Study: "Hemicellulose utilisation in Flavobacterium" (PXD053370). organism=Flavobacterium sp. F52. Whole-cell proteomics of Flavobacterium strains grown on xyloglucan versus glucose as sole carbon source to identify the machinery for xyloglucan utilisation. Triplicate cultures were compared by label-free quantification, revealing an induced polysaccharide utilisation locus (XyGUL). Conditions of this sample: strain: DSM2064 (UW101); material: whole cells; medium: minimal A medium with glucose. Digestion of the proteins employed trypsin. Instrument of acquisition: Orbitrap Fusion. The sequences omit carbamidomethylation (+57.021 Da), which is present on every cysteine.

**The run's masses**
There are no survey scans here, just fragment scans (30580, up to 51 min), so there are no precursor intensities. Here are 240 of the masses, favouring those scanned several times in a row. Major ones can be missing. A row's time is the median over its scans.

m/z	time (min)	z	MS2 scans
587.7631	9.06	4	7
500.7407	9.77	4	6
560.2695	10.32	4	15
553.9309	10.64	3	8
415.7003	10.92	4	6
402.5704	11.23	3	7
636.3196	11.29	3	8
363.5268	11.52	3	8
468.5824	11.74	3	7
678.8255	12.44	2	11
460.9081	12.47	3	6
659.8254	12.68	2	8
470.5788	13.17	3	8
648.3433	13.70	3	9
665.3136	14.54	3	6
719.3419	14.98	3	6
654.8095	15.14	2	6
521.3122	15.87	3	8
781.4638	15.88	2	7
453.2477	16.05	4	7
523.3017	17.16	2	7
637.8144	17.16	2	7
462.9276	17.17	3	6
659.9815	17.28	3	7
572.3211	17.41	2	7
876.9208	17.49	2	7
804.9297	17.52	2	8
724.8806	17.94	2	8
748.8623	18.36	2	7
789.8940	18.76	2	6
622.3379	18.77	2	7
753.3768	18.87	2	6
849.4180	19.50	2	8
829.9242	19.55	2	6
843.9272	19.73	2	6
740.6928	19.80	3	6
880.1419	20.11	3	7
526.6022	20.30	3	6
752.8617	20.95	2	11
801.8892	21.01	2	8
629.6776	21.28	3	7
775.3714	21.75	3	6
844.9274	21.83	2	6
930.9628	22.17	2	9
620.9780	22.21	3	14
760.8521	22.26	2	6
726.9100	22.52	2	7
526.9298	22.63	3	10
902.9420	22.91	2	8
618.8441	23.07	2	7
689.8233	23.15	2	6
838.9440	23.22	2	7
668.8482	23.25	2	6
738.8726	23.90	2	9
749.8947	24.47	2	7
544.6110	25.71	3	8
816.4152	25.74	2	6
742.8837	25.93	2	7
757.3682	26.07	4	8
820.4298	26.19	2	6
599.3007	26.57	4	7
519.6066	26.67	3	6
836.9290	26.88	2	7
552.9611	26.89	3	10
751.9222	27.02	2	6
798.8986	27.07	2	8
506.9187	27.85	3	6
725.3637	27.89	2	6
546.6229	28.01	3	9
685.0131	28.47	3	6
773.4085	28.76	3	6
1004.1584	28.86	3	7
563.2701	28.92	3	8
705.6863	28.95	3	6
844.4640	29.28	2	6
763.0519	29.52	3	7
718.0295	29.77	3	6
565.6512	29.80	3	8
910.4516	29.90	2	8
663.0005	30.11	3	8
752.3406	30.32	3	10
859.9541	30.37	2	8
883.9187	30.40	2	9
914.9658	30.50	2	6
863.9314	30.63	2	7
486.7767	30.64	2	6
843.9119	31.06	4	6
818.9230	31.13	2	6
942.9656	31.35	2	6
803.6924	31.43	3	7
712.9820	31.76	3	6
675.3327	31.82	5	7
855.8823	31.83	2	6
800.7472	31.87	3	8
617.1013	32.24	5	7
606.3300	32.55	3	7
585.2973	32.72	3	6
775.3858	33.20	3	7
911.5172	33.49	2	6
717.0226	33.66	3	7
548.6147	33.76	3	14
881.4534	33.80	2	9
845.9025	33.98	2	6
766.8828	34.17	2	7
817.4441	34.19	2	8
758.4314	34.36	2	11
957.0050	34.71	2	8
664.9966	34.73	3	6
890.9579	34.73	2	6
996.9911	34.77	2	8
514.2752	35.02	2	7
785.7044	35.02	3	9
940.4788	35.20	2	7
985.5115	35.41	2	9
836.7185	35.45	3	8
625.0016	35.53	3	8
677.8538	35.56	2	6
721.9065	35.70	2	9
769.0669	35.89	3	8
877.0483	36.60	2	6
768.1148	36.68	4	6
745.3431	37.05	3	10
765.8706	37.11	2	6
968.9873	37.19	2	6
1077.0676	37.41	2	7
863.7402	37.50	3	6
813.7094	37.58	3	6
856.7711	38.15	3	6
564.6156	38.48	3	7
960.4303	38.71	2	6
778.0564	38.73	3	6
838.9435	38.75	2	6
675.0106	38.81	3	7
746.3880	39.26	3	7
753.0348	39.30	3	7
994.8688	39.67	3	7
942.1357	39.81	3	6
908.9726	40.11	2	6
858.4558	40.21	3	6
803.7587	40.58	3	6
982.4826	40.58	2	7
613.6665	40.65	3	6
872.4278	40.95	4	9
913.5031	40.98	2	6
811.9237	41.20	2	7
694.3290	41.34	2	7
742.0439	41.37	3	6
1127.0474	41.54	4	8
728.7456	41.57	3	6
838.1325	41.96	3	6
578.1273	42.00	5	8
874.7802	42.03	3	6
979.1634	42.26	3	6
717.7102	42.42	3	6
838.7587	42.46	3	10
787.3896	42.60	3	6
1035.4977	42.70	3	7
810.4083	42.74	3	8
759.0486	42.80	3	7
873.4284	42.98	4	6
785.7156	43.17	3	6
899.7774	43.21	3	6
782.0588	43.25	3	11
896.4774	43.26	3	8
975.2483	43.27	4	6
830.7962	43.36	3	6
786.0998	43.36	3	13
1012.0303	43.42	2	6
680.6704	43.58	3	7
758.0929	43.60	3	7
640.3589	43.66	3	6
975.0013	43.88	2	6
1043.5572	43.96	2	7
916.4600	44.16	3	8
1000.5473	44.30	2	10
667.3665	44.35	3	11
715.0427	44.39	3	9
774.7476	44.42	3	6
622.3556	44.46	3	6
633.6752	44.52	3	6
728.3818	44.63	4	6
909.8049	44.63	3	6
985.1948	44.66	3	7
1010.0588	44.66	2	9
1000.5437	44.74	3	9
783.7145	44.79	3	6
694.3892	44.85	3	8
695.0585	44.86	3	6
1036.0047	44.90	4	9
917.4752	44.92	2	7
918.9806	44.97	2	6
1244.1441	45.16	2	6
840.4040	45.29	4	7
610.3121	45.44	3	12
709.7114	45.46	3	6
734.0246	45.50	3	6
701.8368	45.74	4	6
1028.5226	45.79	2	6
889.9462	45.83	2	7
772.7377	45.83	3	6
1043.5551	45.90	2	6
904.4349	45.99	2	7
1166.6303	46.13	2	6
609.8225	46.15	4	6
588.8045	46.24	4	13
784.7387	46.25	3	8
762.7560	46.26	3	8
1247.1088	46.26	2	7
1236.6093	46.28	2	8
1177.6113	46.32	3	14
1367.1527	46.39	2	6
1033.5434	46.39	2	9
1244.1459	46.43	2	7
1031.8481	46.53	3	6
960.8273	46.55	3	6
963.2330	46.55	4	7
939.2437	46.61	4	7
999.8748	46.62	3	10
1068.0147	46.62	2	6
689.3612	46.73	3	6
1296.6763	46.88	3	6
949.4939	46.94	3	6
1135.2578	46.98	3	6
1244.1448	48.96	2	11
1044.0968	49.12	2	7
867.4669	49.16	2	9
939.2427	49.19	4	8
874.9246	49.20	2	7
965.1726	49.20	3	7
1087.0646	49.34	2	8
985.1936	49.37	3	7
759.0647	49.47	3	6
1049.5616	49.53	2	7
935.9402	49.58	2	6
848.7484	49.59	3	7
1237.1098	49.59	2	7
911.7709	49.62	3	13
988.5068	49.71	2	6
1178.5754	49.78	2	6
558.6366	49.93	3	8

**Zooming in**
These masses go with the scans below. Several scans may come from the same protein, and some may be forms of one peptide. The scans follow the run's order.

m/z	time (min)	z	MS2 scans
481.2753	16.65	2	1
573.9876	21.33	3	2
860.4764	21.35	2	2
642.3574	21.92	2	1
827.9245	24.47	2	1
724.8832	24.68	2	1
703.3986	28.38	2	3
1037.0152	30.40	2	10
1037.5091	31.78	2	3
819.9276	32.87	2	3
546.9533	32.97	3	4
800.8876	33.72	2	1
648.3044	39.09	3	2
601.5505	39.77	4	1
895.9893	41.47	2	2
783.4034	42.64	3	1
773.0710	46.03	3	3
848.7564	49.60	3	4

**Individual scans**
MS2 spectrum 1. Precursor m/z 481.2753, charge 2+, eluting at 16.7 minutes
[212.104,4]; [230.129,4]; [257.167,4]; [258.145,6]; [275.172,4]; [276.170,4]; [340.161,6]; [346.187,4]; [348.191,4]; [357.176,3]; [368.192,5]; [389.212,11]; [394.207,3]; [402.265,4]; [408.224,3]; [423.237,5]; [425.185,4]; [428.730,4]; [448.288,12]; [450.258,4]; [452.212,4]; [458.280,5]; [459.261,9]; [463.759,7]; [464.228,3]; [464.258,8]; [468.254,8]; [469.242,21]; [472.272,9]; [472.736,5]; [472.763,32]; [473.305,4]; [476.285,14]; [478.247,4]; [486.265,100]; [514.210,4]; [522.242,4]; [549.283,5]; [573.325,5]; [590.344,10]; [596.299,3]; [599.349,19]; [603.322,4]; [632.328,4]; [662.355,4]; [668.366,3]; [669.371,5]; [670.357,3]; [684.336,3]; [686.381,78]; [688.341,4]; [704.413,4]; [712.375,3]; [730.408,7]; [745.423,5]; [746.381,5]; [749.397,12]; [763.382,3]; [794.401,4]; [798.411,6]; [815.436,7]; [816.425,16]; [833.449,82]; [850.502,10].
What each peak is: 212.104 (internal PN); 258.145 (y2-NH3+); 275.172 (y2+); 276.170 (b2+); 340.161 (internal PNQ); 348.191 (internal FSL); 389.212 (y3+); 408.224 (b7++); 448.288 (a4+); 459.261 (b4-NH3+); 468.254 (y4-H2O+); 469.242 (y4-NH3+); 472.272 (precursor-H2O++); 472.763 (precursor-NH3++); 476.285 (b4+); 486.265 (y4+); 599.349 (y5+); 668.366 (y6-H2O+); 669.371 (b6-H2O+); 670.357 (b6-NH3+); 686.381 (y6+); 798.411 (b7-NH3+); 815.436 (b7+); 816.425 (y7-NH3+); 833.449 (y7+)
Ranking: {"KFSLPNQK": 0.99}

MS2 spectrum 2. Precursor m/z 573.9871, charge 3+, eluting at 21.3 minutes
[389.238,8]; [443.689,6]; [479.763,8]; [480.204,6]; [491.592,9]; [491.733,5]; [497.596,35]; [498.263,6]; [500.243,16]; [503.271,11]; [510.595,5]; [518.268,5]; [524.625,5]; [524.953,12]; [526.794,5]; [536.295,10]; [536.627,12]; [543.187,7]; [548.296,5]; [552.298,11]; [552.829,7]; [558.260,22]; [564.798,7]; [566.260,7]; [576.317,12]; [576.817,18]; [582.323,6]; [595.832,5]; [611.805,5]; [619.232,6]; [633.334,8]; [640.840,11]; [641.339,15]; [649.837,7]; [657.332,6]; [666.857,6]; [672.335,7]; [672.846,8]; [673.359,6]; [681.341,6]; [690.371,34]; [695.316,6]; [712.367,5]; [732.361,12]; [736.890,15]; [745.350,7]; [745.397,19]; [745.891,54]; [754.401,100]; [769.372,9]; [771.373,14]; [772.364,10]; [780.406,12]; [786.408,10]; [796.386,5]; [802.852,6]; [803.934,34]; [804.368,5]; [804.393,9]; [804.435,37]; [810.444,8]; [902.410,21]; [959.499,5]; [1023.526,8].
What each peak is: 389.238 (y3+); 503.271 (y12+++); 536.295 (y13+++); 536.627 (y13+++ 13C); 552.298 (y4+); 576.317 (y9++); 640.840 (y10++); 641.339 (y10++ 13C); 681.341 (y5+); 690.371 (y11++); 745.397 (y12-H2O++); 745.891 (y12-NH3++); 754.401 (y12++); 780.406 (y6+); 803.934 (y13++); 804.435 (y13++ 13C); 1023.526 (y8+)
Ranking: {"LVQVEKDKVEYLEK": 0.99}

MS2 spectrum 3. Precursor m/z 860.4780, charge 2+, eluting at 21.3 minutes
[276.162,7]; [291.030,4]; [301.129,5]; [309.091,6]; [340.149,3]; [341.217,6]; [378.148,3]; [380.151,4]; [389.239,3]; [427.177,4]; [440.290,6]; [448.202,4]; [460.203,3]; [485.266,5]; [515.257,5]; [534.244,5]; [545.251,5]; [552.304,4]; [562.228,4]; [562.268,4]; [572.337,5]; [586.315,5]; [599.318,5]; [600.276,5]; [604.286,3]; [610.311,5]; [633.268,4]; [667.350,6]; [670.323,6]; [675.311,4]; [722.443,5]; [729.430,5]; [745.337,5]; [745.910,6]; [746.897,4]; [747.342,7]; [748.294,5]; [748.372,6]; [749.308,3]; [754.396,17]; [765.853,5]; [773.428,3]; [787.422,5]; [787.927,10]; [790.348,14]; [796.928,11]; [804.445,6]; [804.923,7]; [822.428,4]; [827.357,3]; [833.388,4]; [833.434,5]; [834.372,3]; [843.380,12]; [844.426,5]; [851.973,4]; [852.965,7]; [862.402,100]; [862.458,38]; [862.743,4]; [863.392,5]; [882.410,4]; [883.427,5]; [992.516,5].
Same neutral mass as scan 2, in a different charge state and at about the same time. Recurring here: that scan's y3+, y4+ and y12++.
What each peak is: 341.217 (b3+); 389.239 (y3+); 440.290 (b4+); 552.304 (y4+); 754.396 (y12++); 787.422 (b13++); 787.927 (b13++ 13C); 851.973 (precursor-NH3++)
Ranking: {"LVQVEKDKVEYLEK": 0.90}

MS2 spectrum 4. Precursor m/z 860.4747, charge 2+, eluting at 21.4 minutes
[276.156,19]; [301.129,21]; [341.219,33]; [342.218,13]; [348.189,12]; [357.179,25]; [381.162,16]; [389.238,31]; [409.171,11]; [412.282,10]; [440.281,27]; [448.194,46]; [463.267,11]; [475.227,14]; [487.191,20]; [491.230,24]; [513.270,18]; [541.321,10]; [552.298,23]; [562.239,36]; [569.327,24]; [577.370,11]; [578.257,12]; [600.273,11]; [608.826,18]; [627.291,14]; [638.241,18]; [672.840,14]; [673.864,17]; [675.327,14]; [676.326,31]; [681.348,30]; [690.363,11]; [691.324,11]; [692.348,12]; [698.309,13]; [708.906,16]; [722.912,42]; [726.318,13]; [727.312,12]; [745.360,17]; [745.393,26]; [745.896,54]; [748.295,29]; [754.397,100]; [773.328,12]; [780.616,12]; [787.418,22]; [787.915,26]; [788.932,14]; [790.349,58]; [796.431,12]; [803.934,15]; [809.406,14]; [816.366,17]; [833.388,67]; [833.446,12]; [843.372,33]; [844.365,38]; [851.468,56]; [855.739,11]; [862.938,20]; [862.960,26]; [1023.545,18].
The same neutral mass as scan 2, in a different charge state and at about the same time. Recurring here: scan 2's y3+, y4+, y5+, y8+, y11++, y12++ and y13++.
What each peak is: 276.156 (y2+); 341.219 (b3+); 389.238 (y3+); 440.281 (b4+); 552.298 (y4+); 569.327 (b5+); 681.348 (y5+); 690.363 (y11++); 722.912 (b12++); 745.393 (y12-H2O++); 745.896 (y12-NH3++); 754.397 (y12++); 787.418 (b13++); 787.915 (b13++ 13C); 803.934 (y13++); 851.468 (precursor-H2O++); 1023.545 (y8+)
Ranking: {"LVQVEKDKVEYLEK": 0.99}

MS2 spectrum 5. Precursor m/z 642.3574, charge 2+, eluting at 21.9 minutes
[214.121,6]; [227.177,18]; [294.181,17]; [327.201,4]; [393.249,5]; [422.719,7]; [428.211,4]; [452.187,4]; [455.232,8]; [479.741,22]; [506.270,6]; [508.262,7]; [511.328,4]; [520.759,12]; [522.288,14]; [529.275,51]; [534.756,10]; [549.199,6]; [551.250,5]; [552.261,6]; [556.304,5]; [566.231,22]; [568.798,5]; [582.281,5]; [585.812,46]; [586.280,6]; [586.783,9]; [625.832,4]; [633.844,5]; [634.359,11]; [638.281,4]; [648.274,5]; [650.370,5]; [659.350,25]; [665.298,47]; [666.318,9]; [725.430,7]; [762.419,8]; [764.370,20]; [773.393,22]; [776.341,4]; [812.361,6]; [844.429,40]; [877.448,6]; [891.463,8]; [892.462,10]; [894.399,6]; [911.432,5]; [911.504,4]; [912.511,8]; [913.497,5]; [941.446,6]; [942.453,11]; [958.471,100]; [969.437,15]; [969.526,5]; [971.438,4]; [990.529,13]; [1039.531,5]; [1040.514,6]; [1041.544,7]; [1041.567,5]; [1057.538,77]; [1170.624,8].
What each peak is: 227.177 (b2+); 294.181 (y2+); 327.201 (internal LVN); 393.249 (y3+); 422.719 (y7++); 452.187 (internal ANHE); 479.741 (y8++); 511.328 (b5+); 520.759 (y9-NH3++); 522.288 (y4+); 529.275 (y9++); 585.812 (y10++); 633.844 (precursor-NH3++); 659.350 (y5+); 762.419 (b7+); 773.393 (y6+); 844.429 (y7+); 891.463 (b8+); 941.446 (y8-NH3+); 958.471 (y8+); 990.529 (b9+); 1039.531 (y9-H2O+); 1040.514 (y9-NH3+); 1057.538 (y9+); 1170.624 (y10+)
Ranking: {"ILVNANHEVFK": 0.99}

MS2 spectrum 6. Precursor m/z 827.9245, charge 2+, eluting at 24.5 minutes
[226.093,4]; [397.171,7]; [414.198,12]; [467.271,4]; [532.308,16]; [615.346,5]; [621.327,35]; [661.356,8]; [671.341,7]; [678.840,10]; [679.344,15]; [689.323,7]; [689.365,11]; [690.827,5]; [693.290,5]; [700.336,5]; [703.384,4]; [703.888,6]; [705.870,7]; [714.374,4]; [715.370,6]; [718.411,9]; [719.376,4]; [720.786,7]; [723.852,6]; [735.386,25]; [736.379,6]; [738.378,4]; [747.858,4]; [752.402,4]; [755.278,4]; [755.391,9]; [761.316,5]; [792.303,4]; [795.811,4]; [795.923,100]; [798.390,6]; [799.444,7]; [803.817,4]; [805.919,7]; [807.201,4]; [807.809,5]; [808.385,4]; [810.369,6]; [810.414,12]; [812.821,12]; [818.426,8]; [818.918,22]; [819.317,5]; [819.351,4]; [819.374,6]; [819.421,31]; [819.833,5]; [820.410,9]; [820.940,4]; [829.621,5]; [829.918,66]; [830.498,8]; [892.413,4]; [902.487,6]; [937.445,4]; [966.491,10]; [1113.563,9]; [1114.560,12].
What each peak is: 397.171 (b4-NH3+); 414.198 (b4+); 532.308 (y5+); 621.327 (y11++); 678.840 (y12++); 679.344 (y12++ 13C); 689.323 (b13-H2O++); 689.365 (b6+); 703.384 (y13-CH4SO++); 703.888 (y13-CH4SO++ 13C); 718.411 (y7+); 735.386 (y13++); 795.923 (precursor-CH4SO++); 818.918 (precursor-H2O++); 819.374 (b7-NH3+); 819.421 (precursor-NH3++); 902.487 (y9-CH4SO+); 937.445 (b8+); 966.491 (y9+); 1113.563 (y10+); 1114.560 (y10+ 13C)
Ranking: {"ANLDKFM(ox)TSVQGSIK": 0.99}

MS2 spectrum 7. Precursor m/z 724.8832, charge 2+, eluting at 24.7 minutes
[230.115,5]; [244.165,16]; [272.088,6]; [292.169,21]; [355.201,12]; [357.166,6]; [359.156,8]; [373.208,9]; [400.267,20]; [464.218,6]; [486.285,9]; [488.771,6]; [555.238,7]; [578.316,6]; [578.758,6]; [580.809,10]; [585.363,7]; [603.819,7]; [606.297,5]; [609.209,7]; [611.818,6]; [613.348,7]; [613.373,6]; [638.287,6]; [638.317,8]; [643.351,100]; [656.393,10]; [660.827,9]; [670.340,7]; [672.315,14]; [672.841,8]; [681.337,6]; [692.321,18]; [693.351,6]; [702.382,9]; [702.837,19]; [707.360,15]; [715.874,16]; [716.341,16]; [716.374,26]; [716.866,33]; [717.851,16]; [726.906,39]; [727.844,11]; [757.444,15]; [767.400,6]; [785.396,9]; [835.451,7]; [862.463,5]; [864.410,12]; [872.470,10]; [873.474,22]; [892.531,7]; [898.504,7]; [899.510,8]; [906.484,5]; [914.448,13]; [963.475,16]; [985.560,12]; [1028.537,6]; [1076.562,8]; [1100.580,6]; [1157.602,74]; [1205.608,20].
What each peak is: 244.165 (y2+); 292.169 (b2+); 355.201 (y3-H2O+); 373.208 (y3+); 464.218 (b4+); 486.285 (y4+); 585.363 (y5+); 643.351 (y12++); 656.393 (y6+); 692.321 (b6+); 715.874 (precursor-H2O++); 716.374 (precursor-NH3++); 757.444 (y7+); 864.410 (b8+); 872.470 (y8+); 963.475 (b9+); 985.560 (y9+); 1076.562 (b10+); 1100.580 (y10+); 1157.602 (y11+); 1205.608 (b11+)
Ranking: {"YKGDLDTAVLEPK": 0.99}

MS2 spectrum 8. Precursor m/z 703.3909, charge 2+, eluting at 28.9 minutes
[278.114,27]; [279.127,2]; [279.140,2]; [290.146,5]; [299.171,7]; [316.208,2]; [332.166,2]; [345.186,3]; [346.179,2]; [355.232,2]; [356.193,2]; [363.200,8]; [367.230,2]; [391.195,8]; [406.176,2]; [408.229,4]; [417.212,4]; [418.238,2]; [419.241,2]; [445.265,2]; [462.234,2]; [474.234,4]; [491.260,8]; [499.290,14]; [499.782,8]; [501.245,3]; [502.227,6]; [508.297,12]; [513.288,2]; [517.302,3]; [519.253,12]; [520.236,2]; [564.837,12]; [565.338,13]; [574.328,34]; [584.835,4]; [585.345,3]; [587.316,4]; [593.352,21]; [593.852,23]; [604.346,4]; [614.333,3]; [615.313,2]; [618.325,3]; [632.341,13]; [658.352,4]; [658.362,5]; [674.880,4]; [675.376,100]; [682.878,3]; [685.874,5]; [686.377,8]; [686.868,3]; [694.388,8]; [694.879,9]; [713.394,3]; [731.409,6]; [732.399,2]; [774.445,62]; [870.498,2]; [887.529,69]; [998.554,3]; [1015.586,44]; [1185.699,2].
What each peak is: 278.114 (b3+); 290.146 (y2+); 299.171 (internal GLQ); 355.232 (internal LQL); 363.200 (a4+); 391.195 (b4+); 418.238 (y3+); 462.234 (internal YGLQ); 491.260 (a5+); 499.290 (y4-H2O+); 499.782 (y9-NH3++); 501.245 (b5-H2O+); 502.227 (b5-NH3+); 508.297 (y9++); 517.302 (y4+); 519.253 (b5+); 564.837 (y10++); 565.338 (y10++ 13C); 574.328 (y5+); 584.835 (y11-NH3++); 593.352 (y11++); 593.852 (y11++ 13C); 604.346 (a6+); 614.333 (b6-H2O+); 615.313 (b6-NH3+); 632.341 (b6+); 658.352 (y6-NH3+); 674.880 (y12++); 675.376 (y6+); 694.388 (precursor-H2O++); 694.879 (precursor-NH3++); 713.394 (b7-H2O+); 731.409 (b7+); 774.445 (y7+); 870.498 (y8-NH3+); 887.529 (y8+); 998.554 (y9-NH3+); 1015.586 (y9+); 1185.699 (y11+)
Ranking: {"GYGLQLVTGVKDR": 0.99}

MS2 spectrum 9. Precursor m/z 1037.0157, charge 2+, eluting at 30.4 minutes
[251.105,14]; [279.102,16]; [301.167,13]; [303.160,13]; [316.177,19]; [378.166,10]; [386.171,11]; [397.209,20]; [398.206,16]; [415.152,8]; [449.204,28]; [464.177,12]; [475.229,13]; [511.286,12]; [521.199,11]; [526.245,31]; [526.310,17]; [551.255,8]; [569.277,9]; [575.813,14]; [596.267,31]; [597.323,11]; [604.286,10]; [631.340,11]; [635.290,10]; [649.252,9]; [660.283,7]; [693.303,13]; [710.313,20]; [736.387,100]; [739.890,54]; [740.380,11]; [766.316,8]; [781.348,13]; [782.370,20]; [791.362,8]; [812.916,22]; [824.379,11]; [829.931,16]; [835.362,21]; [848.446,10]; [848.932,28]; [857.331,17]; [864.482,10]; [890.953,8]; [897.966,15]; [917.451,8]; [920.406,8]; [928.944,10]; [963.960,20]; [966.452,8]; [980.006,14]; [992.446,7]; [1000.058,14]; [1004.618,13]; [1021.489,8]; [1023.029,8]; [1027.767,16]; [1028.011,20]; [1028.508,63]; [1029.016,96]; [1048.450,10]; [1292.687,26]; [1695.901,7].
What each peak is: 251.105 (a2+); 279.102 (b2+); 378.166 (b3+); 397.209 (y3+); 449.204 (b4+); 526.245 (y4+); 575.813 (y10++); 596.267 (b5+); 710.313 (b6+); 736.387 (y6+); 781.348 (b7+); 812.916 (y15++); 835.362 (b8-NH3+); 848.446 (y16++); 864.482 (y7+); 897.966 (y17++); 963.960 (b18++); 992.446 (b10-H2O+); 1028.011 (precursor-H2O++); 1028.508 (precursor-NH3++); 1029.016 (precursor-NH3++ 13C); 1292.687 (y12+); 1695.901 (y16+)
Ranking: {"DYVAFNAAASAQKPLEYSK": 0.99}

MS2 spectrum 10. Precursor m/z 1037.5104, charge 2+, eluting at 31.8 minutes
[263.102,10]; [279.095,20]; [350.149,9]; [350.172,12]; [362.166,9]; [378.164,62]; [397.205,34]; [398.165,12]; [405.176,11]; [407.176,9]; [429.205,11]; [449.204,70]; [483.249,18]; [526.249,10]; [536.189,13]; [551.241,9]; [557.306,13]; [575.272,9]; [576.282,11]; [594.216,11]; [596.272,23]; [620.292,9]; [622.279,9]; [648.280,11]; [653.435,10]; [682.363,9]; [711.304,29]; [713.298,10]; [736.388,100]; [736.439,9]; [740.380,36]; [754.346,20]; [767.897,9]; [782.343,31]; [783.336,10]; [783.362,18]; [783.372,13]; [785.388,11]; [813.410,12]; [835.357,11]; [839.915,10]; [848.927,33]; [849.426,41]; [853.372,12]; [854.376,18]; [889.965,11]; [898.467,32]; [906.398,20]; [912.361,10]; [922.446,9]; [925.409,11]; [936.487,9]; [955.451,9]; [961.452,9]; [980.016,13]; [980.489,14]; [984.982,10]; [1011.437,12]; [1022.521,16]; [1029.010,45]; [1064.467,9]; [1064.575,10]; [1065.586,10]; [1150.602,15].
Compared with scan 9, the neutral mass is about 0.99 Da heavier. Recurring here: scan 9's b2+, b3+, b4+, b5+, y3+, y4+ and y6+. Shifted by that mass, divided by the ion's charge: that scan's b6+ to 711.304, b7+ to 782.343, y15++ to 813.410, y16++ to 848.927, y17++ to 898.467.
What each peak is: 263.102 (internal FN(deam)); 279.095 (b2+); 350.172 (a3+); 378.164 (b3+); 397.205 (y3+); 405.176 (internal AFN(deam)A); 449.204 (b4+); 526.249 (y4+); 596.272 (b5+); 682.363 (y13++); 711.304 (b6+); 736.388 (y6+); 782.343 (b7+); 813.410 (y15++); 835.357 (b8-H2O+); 839.915 (y16-H2O++); 848.927 (y16++); 849.426 (y16++ 13C); 853.372 (b8+); 889.965 (y17-NH3++); 898.467 (y17++); 906.398 (b9-H2O+); 955.451 (b18-H2O++); 980.016 (y18++); 1011.437 (b10+); 1029.010 (precursor-NH3++); 1064.467 (b11-H2O+); 1150.602 (y10+)
Ranking: {"DYVAFN(deam)AAASAQKPLEYSK": 0.99}

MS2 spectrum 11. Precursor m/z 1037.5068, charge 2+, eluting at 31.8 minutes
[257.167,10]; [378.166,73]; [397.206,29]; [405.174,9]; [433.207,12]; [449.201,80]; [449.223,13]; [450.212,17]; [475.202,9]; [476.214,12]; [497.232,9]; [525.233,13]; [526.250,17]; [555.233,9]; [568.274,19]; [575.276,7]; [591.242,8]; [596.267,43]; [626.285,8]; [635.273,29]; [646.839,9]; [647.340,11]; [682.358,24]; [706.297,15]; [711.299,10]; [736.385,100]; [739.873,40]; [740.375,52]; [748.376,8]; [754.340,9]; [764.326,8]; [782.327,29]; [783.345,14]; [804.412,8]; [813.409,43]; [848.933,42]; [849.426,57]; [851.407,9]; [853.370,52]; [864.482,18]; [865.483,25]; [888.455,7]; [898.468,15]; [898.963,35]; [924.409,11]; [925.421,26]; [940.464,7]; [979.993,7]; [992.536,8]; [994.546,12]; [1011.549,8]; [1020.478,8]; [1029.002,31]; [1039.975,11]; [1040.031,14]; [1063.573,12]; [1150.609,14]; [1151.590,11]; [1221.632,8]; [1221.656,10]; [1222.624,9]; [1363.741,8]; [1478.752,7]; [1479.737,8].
Same precursor as scan 10 and at about the same time. Recurring here: that scan's y4+, y6+, y10+, y13++, y15++, y16++, y17++ and y18++.
What each peak is: 378.166 (b3+); 397.206 (y3+); 405.174 (internal AFN(deam)A); 433.207 (internal VAFN(deam)); 449.201 (b4+); 526.250 (y4+); 568.274 (a5+); 596.267 (b5+); 646.839 (y12++); 647.340 (y12++ 13C); 682.358 (y13++); 711.299 (b6+); 736.385 (y6+); 739.873 (y14++); 740.375 (y14++ 13C); 754.340 (a7+); 764.326 (b7-H2O+); 782.327 (b7+); 804.412 (y15-H2O++); 813.409 (y15++); 848.933 (y16++); 853.370 (b8+); 864.482 (y7+); 898.468 (y17++); 924.409 (b9+); 979.993 (y18++); 992.536 (y8+); 1029.002 (precursor-NH3++); 1063.573 (y9+); 1150.609 (y10+); 1221.656 (y11+); 1363.741 (y13+); 1478.752 (y14+)
Ranking: {"DYVAFN(deam)AAASAQKPLEYSK": 0.99}

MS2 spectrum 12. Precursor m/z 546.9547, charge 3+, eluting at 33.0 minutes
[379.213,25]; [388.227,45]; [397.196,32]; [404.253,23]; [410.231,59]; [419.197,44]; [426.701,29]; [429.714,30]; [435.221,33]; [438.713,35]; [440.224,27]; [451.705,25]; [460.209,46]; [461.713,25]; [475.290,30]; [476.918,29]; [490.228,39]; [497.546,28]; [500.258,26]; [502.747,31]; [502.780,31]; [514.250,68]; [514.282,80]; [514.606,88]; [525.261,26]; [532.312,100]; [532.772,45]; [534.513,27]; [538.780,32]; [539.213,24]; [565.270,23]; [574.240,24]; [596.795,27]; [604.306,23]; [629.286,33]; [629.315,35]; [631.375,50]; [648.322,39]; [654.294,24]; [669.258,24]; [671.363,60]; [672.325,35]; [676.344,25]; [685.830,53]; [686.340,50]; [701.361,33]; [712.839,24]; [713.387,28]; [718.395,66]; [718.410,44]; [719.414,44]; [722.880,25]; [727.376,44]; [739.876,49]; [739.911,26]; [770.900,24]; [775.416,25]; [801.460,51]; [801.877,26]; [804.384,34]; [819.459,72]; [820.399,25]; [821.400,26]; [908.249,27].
Relative to scan 6, the neutral mass is about 15.99 Da lighter. Recurring here: that scan's y5+ and y7+. Moved by the same mass, divided by the ion's charge: scan 6's y13++ to 727.376.
What each peak is: 404.253 (y4+); 410.231 (y8++); 419.197 (internal MTSV); 525.261 (b5-NH3+); 532.312 (y5+); 631.375 (y6+); 671.363 (b6-H2O+); 672.325 (b6-NH3+); 718.395 (y13-H2O++); 718.410 (y7+); 727.376 (y13++); 775.416 (y14-H2O++); 801.460 (y8-H2O+); 819.459 (y8+); 820.399 (b7+); 821.400 (b7+ 13C)
Ranking: {"ANLDKFMTSVQGSIK": 0.90}

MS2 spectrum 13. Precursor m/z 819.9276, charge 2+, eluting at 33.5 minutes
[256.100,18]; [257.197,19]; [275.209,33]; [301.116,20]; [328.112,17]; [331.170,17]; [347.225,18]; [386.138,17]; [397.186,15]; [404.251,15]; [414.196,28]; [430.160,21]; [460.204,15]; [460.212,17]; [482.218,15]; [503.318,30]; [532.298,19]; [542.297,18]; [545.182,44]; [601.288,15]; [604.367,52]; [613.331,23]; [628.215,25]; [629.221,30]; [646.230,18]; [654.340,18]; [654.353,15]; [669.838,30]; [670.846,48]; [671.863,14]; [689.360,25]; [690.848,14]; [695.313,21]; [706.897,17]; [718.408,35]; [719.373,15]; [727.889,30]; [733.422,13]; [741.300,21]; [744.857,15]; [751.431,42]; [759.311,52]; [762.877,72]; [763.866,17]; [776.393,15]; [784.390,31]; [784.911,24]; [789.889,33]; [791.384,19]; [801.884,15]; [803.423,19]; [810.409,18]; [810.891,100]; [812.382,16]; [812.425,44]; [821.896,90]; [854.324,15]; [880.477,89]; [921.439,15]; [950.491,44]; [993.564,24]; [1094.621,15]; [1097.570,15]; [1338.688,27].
Against scan 6, the neutral mass is about 15.99 Da lighter. Recurring here: scan 6's b4+, b6+ and y7+. Shifted by that mass, divided by the ion's charge: scan 6's b8+ to 921.439, y9+ to 950.491, y10+ to 1097.570, y11++ to 613.331, y12++ to 670.846.
What each peak is: 347.225 (y3+); 404.251 (y4+); 414.196 (b4+); 542.297 (b5+); 613.331 (y11++); 670.846 (y12++); 689.360 (b6+); 718.408 (y7+); 921.439 (b8+); 950.491 (y9+); 1097.570 (y10+)
Ranking: {"ANLDKFMTSVQGSIK": 0.99}

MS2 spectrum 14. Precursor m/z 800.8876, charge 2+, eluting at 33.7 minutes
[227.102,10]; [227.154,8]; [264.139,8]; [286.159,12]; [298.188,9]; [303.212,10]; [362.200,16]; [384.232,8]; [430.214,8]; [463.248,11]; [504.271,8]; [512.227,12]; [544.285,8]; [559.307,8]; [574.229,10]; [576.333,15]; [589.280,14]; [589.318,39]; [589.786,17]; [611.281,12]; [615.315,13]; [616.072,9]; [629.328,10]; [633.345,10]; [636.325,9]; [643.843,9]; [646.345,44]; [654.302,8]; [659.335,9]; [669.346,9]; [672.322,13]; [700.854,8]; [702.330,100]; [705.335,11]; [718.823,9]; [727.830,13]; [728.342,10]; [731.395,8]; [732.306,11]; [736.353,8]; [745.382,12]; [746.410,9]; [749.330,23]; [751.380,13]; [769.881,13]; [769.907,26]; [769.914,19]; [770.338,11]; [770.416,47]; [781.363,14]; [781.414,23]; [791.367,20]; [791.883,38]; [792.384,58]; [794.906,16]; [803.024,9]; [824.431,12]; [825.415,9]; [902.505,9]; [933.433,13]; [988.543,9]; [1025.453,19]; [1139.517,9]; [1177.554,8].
What each peak is: 362.200 (y3+); 463.248 (y4+); 559.307 (y5-NH3+); 576.333 (y5+); 611.281 (b10-H2O++); 718.823 (b12-H2O++); 727.830 (b12++); 732.306 (b6-NH3+); 749.330 (b6+); 791.883 (precursor-H2O++); 792.384 (precursor-NH3++); 1025.453 (b8+)
Ranking: {"RSFWGDEFITNTK": 0.90}

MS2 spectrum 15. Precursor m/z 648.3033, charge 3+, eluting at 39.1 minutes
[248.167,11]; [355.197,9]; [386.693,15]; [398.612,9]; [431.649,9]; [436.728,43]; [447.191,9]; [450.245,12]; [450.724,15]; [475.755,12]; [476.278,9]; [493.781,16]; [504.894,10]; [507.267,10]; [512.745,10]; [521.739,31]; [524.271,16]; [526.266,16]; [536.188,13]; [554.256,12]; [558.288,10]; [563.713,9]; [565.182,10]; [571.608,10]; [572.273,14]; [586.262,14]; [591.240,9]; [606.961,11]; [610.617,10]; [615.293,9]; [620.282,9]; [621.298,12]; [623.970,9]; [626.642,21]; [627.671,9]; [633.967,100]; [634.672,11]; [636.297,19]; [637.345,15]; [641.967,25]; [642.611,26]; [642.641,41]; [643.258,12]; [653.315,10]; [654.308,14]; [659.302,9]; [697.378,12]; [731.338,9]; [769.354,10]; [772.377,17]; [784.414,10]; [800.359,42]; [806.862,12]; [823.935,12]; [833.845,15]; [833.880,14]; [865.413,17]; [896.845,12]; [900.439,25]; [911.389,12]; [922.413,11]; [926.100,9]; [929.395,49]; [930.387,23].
What each peak is: 386.693 (b7++); 450.724 (b9++); 507.267 (b10++); 512.745 (y8-H2O++); 521.739 (y8++); 524.271 (y4+); 571.608 (y15+++); 626.642 (precursor-CH4SO+++); 636.297 (y5-NH3+); 641.967 (precursor-H2O+++); 653.315 (y5+); 659.302 (b6+); 772.377 (b7+); 800.359 (y6+); 900.439 (b9+); 911.389 (y7-H2O+); 929.395 (y7+)
Ranking: {"TQDKDALGALEM(ox)EFETK selected as M+1": 0.50}
Protein: DNA-directed RNA polymerase subunit beta (rpoB, A0A444W1D3, Flavobacterium anhuiense), if the peptide is right

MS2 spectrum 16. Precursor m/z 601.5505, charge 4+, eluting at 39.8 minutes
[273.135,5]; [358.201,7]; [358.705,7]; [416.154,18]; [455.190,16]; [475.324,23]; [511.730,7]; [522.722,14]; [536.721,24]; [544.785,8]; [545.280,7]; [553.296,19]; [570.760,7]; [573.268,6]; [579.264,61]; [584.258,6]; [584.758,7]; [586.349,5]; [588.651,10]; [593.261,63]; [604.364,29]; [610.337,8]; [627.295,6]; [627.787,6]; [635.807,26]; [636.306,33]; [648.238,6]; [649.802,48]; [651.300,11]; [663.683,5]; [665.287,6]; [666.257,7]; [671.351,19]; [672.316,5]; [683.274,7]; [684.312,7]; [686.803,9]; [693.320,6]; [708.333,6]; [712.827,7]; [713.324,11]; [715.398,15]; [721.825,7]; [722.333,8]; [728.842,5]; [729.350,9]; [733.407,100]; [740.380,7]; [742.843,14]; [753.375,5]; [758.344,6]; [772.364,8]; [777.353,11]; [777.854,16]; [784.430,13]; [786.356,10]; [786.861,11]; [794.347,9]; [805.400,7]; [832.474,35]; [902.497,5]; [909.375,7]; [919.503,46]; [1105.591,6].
What each peak is: 273.135 (a2+); 358.201 (y6-H2O++); 416.154 (b3+); 455.190 (b7++); 475.324 (y4+); 536.721 (b8++); 544.785 (y9-NH3++); 553.296 (y9++); 584.258 (b9-H2O++); 584.758 (b9-H2O++ 13C); 586.349 (y5-H2O+); 593.261 (b9++); 604.364 (y5+); 648.238 (b5-H2O+); 649.802 (b10++); 666.257 (b5+); 715.398 (y6-H2O+); 733.407 (y6+); 742.843 (b11++); 777.353 (b12-H2O++); 777.854 (b12-NH3++); 786.356 (b12++); 786.861 (b12++ 13C); 794.347 (b6+); 832.474 (y7+); 909.375 (b7+); 919.503 (y8+); 1105.591 (y9+)
Ranking: {"HYDYSKDYIIWSVEESLKK": 0.99}

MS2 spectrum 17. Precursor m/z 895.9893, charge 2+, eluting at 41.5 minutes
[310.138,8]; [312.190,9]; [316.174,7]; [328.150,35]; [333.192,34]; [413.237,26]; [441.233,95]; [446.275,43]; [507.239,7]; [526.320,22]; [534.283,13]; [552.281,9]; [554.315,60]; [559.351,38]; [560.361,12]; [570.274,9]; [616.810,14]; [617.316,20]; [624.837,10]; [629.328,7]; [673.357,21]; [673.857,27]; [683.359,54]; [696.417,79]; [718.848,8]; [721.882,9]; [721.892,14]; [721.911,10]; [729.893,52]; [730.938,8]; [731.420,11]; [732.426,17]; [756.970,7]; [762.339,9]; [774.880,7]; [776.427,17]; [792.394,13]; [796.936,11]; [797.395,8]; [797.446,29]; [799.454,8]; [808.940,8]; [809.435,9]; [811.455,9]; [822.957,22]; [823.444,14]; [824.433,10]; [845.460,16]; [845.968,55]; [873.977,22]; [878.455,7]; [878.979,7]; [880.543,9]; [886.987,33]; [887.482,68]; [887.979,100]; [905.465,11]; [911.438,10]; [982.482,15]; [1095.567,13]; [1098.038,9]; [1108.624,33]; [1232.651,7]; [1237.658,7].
What each peak is: 310.138 (b3-H2O+); 328.150 (b3+); 333.192 (y2+); 413.237 (a4+); 441.233 (b4+); 446.275 (y3+); 526.320 (a5+); 554.315 (b5+); 559.351 (y4+); 616.810 (b11++); 617.316 (b11++ 13C); 673.357 (b12++); 673.857 (b12++ 13C); 683.359 (b6+); 696.417 (y5+); 729.893 (b13++); 732.426 (y12++); 796.936 (y13++); 797.395 (b7+); 822.957 (b14++); 845.460 (y14++); 880.543 (y7+); 886.987 (precursor-H2O++); 887.482 (precursor-NH3++); 887.979 (precursor-NH3++ 13C); 911.438 (b8+); 982.482 (b9+); 1095.567 (b10+); 1108.624 (y9+); 1232.651 (b11+); 1237.658 (y10+)
Ranking: {"TPELLENNAIHLLWK": 0.99}
Protein: GTP cyclohydrolase (SAMN02927916_1497, A0ABY0LKU7, Flavobacterium anhuiense)

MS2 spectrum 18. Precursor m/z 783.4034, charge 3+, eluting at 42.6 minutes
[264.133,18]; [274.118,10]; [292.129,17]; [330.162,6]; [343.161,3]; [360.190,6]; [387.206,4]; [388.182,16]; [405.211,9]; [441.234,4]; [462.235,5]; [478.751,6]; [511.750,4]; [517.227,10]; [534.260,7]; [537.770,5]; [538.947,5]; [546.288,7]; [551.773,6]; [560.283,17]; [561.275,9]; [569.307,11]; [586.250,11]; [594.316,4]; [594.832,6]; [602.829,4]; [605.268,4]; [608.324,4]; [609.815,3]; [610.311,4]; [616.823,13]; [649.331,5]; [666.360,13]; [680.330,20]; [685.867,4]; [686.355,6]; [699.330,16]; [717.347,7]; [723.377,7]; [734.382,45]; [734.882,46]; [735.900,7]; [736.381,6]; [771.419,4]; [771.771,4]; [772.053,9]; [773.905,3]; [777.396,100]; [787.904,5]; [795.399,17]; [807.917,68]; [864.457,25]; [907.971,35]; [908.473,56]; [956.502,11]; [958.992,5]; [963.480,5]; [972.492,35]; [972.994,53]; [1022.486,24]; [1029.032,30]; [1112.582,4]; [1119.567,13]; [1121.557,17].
What each peak is: 264.133 (a2+); 274.118 (b2-H2O+); 292.129 (b2+); 330.162 (internal IES); 387.206 (b3-H2O+); 388.182 (b3-NH3+); 405.211 (b3+); 517.227 (b4-NH3+); 534.260 (b4+); 569.307 (y4+); 680.330 (y5-H2O+); 686.355 (y17+++); 717.347 (b6-NH3+); 777.396 (b13++); 795.399 (y6+); 807.917 (y13++); 864.457 (y14++); 907.971 (y15++); 908.473 (y15++ 13C); 963.480 (y16-H2O++); 972.492 (y16++); 972.994 (y16++ 13C); 1029.032 (y17++); 1119.567 (y9-NH3+)
Ranking: {"QYIESIFPFSNVKPEFFQK": 0.90}
Protein: GTP cyclohydrolase (SAMN02927916_1497, A0ABY0LKU7, Flavobacterium anhuiense)

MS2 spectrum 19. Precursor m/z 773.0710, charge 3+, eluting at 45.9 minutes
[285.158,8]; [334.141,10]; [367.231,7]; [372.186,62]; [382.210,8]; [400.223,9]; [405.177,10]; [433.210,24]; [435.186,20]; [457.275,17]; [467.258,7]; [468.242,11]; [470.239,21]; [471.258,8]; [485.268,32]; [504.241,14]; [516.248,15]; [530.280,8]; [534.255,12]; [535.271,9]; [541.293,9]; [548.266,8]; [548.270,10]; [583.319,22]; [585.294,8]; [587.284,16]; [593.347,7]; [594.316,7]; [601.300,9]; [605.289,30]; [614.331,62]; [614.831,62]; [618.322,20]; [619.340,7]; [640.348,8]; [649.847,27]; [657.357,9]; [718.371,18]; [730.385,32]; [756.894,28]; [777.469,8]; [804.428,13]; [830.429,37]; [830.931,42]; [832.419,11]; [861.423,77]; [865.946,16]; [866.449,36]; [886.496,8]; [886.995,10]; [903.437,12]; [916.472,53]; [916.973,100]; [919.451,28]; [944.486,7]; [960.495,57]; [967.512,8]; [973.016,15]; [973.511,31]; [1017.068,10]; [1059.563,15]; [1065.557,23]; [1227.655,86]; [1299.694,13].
What each peak is: no ion series assigned
Ranking: no reliable match
Some peaks fit a peptide that may have been co-isolated: SVGQITAFDVAPAVVMFLGEHK/3 at m/z 772.74, with 372.186 (b4+); 470.239 (y4+); 485.268 (b5+); 583.319 (y5+); 657.357 (b7+); 730.385 (y6+); 804.428 (b8+); 861.423 (y7+); 919.451 (b9+); 960.495 (y8+); 1059.563 (y9+); 1227.655 (y11+)

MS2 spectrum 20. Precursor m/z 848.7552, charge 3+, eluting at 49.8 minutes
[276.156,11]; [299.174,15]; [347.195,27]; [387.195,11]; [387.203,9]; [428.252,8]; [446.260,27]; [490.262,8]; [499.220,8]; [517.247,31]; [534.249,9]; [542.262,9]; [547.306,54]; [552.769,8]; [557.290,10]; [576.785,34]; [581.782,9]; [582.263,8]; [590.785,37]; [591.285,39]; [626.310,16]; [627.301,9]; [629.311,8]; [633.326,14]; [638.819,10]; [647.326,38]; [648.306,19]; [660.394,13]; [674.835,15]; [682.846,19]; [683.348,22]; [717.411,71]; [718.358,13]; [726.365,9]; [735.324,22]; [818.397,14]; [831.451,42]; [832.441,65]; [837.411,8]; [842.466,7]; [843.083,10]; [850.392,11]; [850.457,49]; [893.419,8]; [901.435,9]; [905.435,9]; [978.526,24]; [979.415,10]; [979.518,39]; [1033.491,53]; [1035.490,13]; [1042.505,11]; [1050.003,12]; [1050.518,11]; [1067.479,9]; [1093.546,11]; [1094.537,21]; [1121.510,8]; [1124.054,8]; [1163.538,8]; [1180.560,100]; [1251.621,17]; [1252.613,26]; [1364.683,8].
What each peak is: 276.156 (y2+); 299.174 (b3+); 347.195 (y3+); 428.252 (y4-H2O+); 446.260 (y4+); 517.247 (b9++); 547.306 (y5+); 581.782 (b10-H2O++); 582.263 (b10-NH3++); 590.785 (b10++); 591.285 (b10++ 13C); 626.310 (y12++); 629.311 (b6-H2O+); 638.819 (b11-NH3++); 647.326 (b6+); 660.394 (y6+); 682.846 (b12++); 683.348 (b12++ 13C); 717.411 (y7+); 726.365 (b13++); 831.451 (y8+); 843.083 (precursor-NH3+++); 905.435 (b16-H2O++); 978.526 (y9+); 1033.491 (b9+); 1050.003 (b19++); 1093.546 (y10+); 1163.538 (b10-NH3+); 1180.560 (b10+); 1251.621 (y12+); 1364.683 (b12+)
Ranking: {"AINFSNKEEFLASDFNGITVAEK": 0.99}

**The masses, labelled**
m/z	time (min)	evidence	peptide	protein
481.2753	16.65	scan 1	KFSLPNQK	-
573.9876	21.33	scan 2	LVQVEKDKVEYLEK	-
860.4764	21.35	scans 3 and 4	LVQVEKDKVEYLEK	-
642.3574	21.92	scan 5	ILVNANHEVFK	-
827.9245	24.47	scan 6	ANLDKFM(ox)TSVQGSIK	-
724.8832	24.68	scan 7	YKGDLDTAVLEPK	-
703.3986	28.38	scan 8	GYGLQLVTGVKDR	-
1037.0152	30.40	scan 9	DYVAFNAAASAQKPLEYSK	-
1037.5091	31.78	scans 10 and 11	DYVAFN(deam)AAASAQKPLEYSK	-
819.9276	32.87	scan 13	ANLDKFMTSVQGSIK	-
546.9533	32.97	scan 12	ANLDKFMTSVQGSIK	-
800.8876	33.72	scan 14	RSFWGDEFITNTK	-
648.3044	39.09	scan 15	TQDKDALGALEM(ox)EFETK selected as M+1 (only a guess)	rpoB, if the peptide is right
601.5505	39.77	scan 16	HYDYSKDYIIWSVEESLKK	-
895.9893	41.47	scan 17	TPELLENNAIHLLWK	GTP cyclohydrolase (A0ABY0LKU7)
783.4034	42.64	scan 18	QYIESIFPFSNVKPEFFQK	GTP cyclohydrolase (A0ABY0LKU7)
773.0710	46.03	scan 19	unlabelled	-
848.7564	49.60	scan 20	AINFSNKEEFLASDFNGITVAEK	-

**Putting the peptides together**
- Scans 17 and 18: 2 peptides of GTP cyclohydrolase (SAMN02927916_1497, A0ABY0LKU7, Flavobacterium anhuiense). These scans cover residues 168-186 and 341-355 of its 372 residues.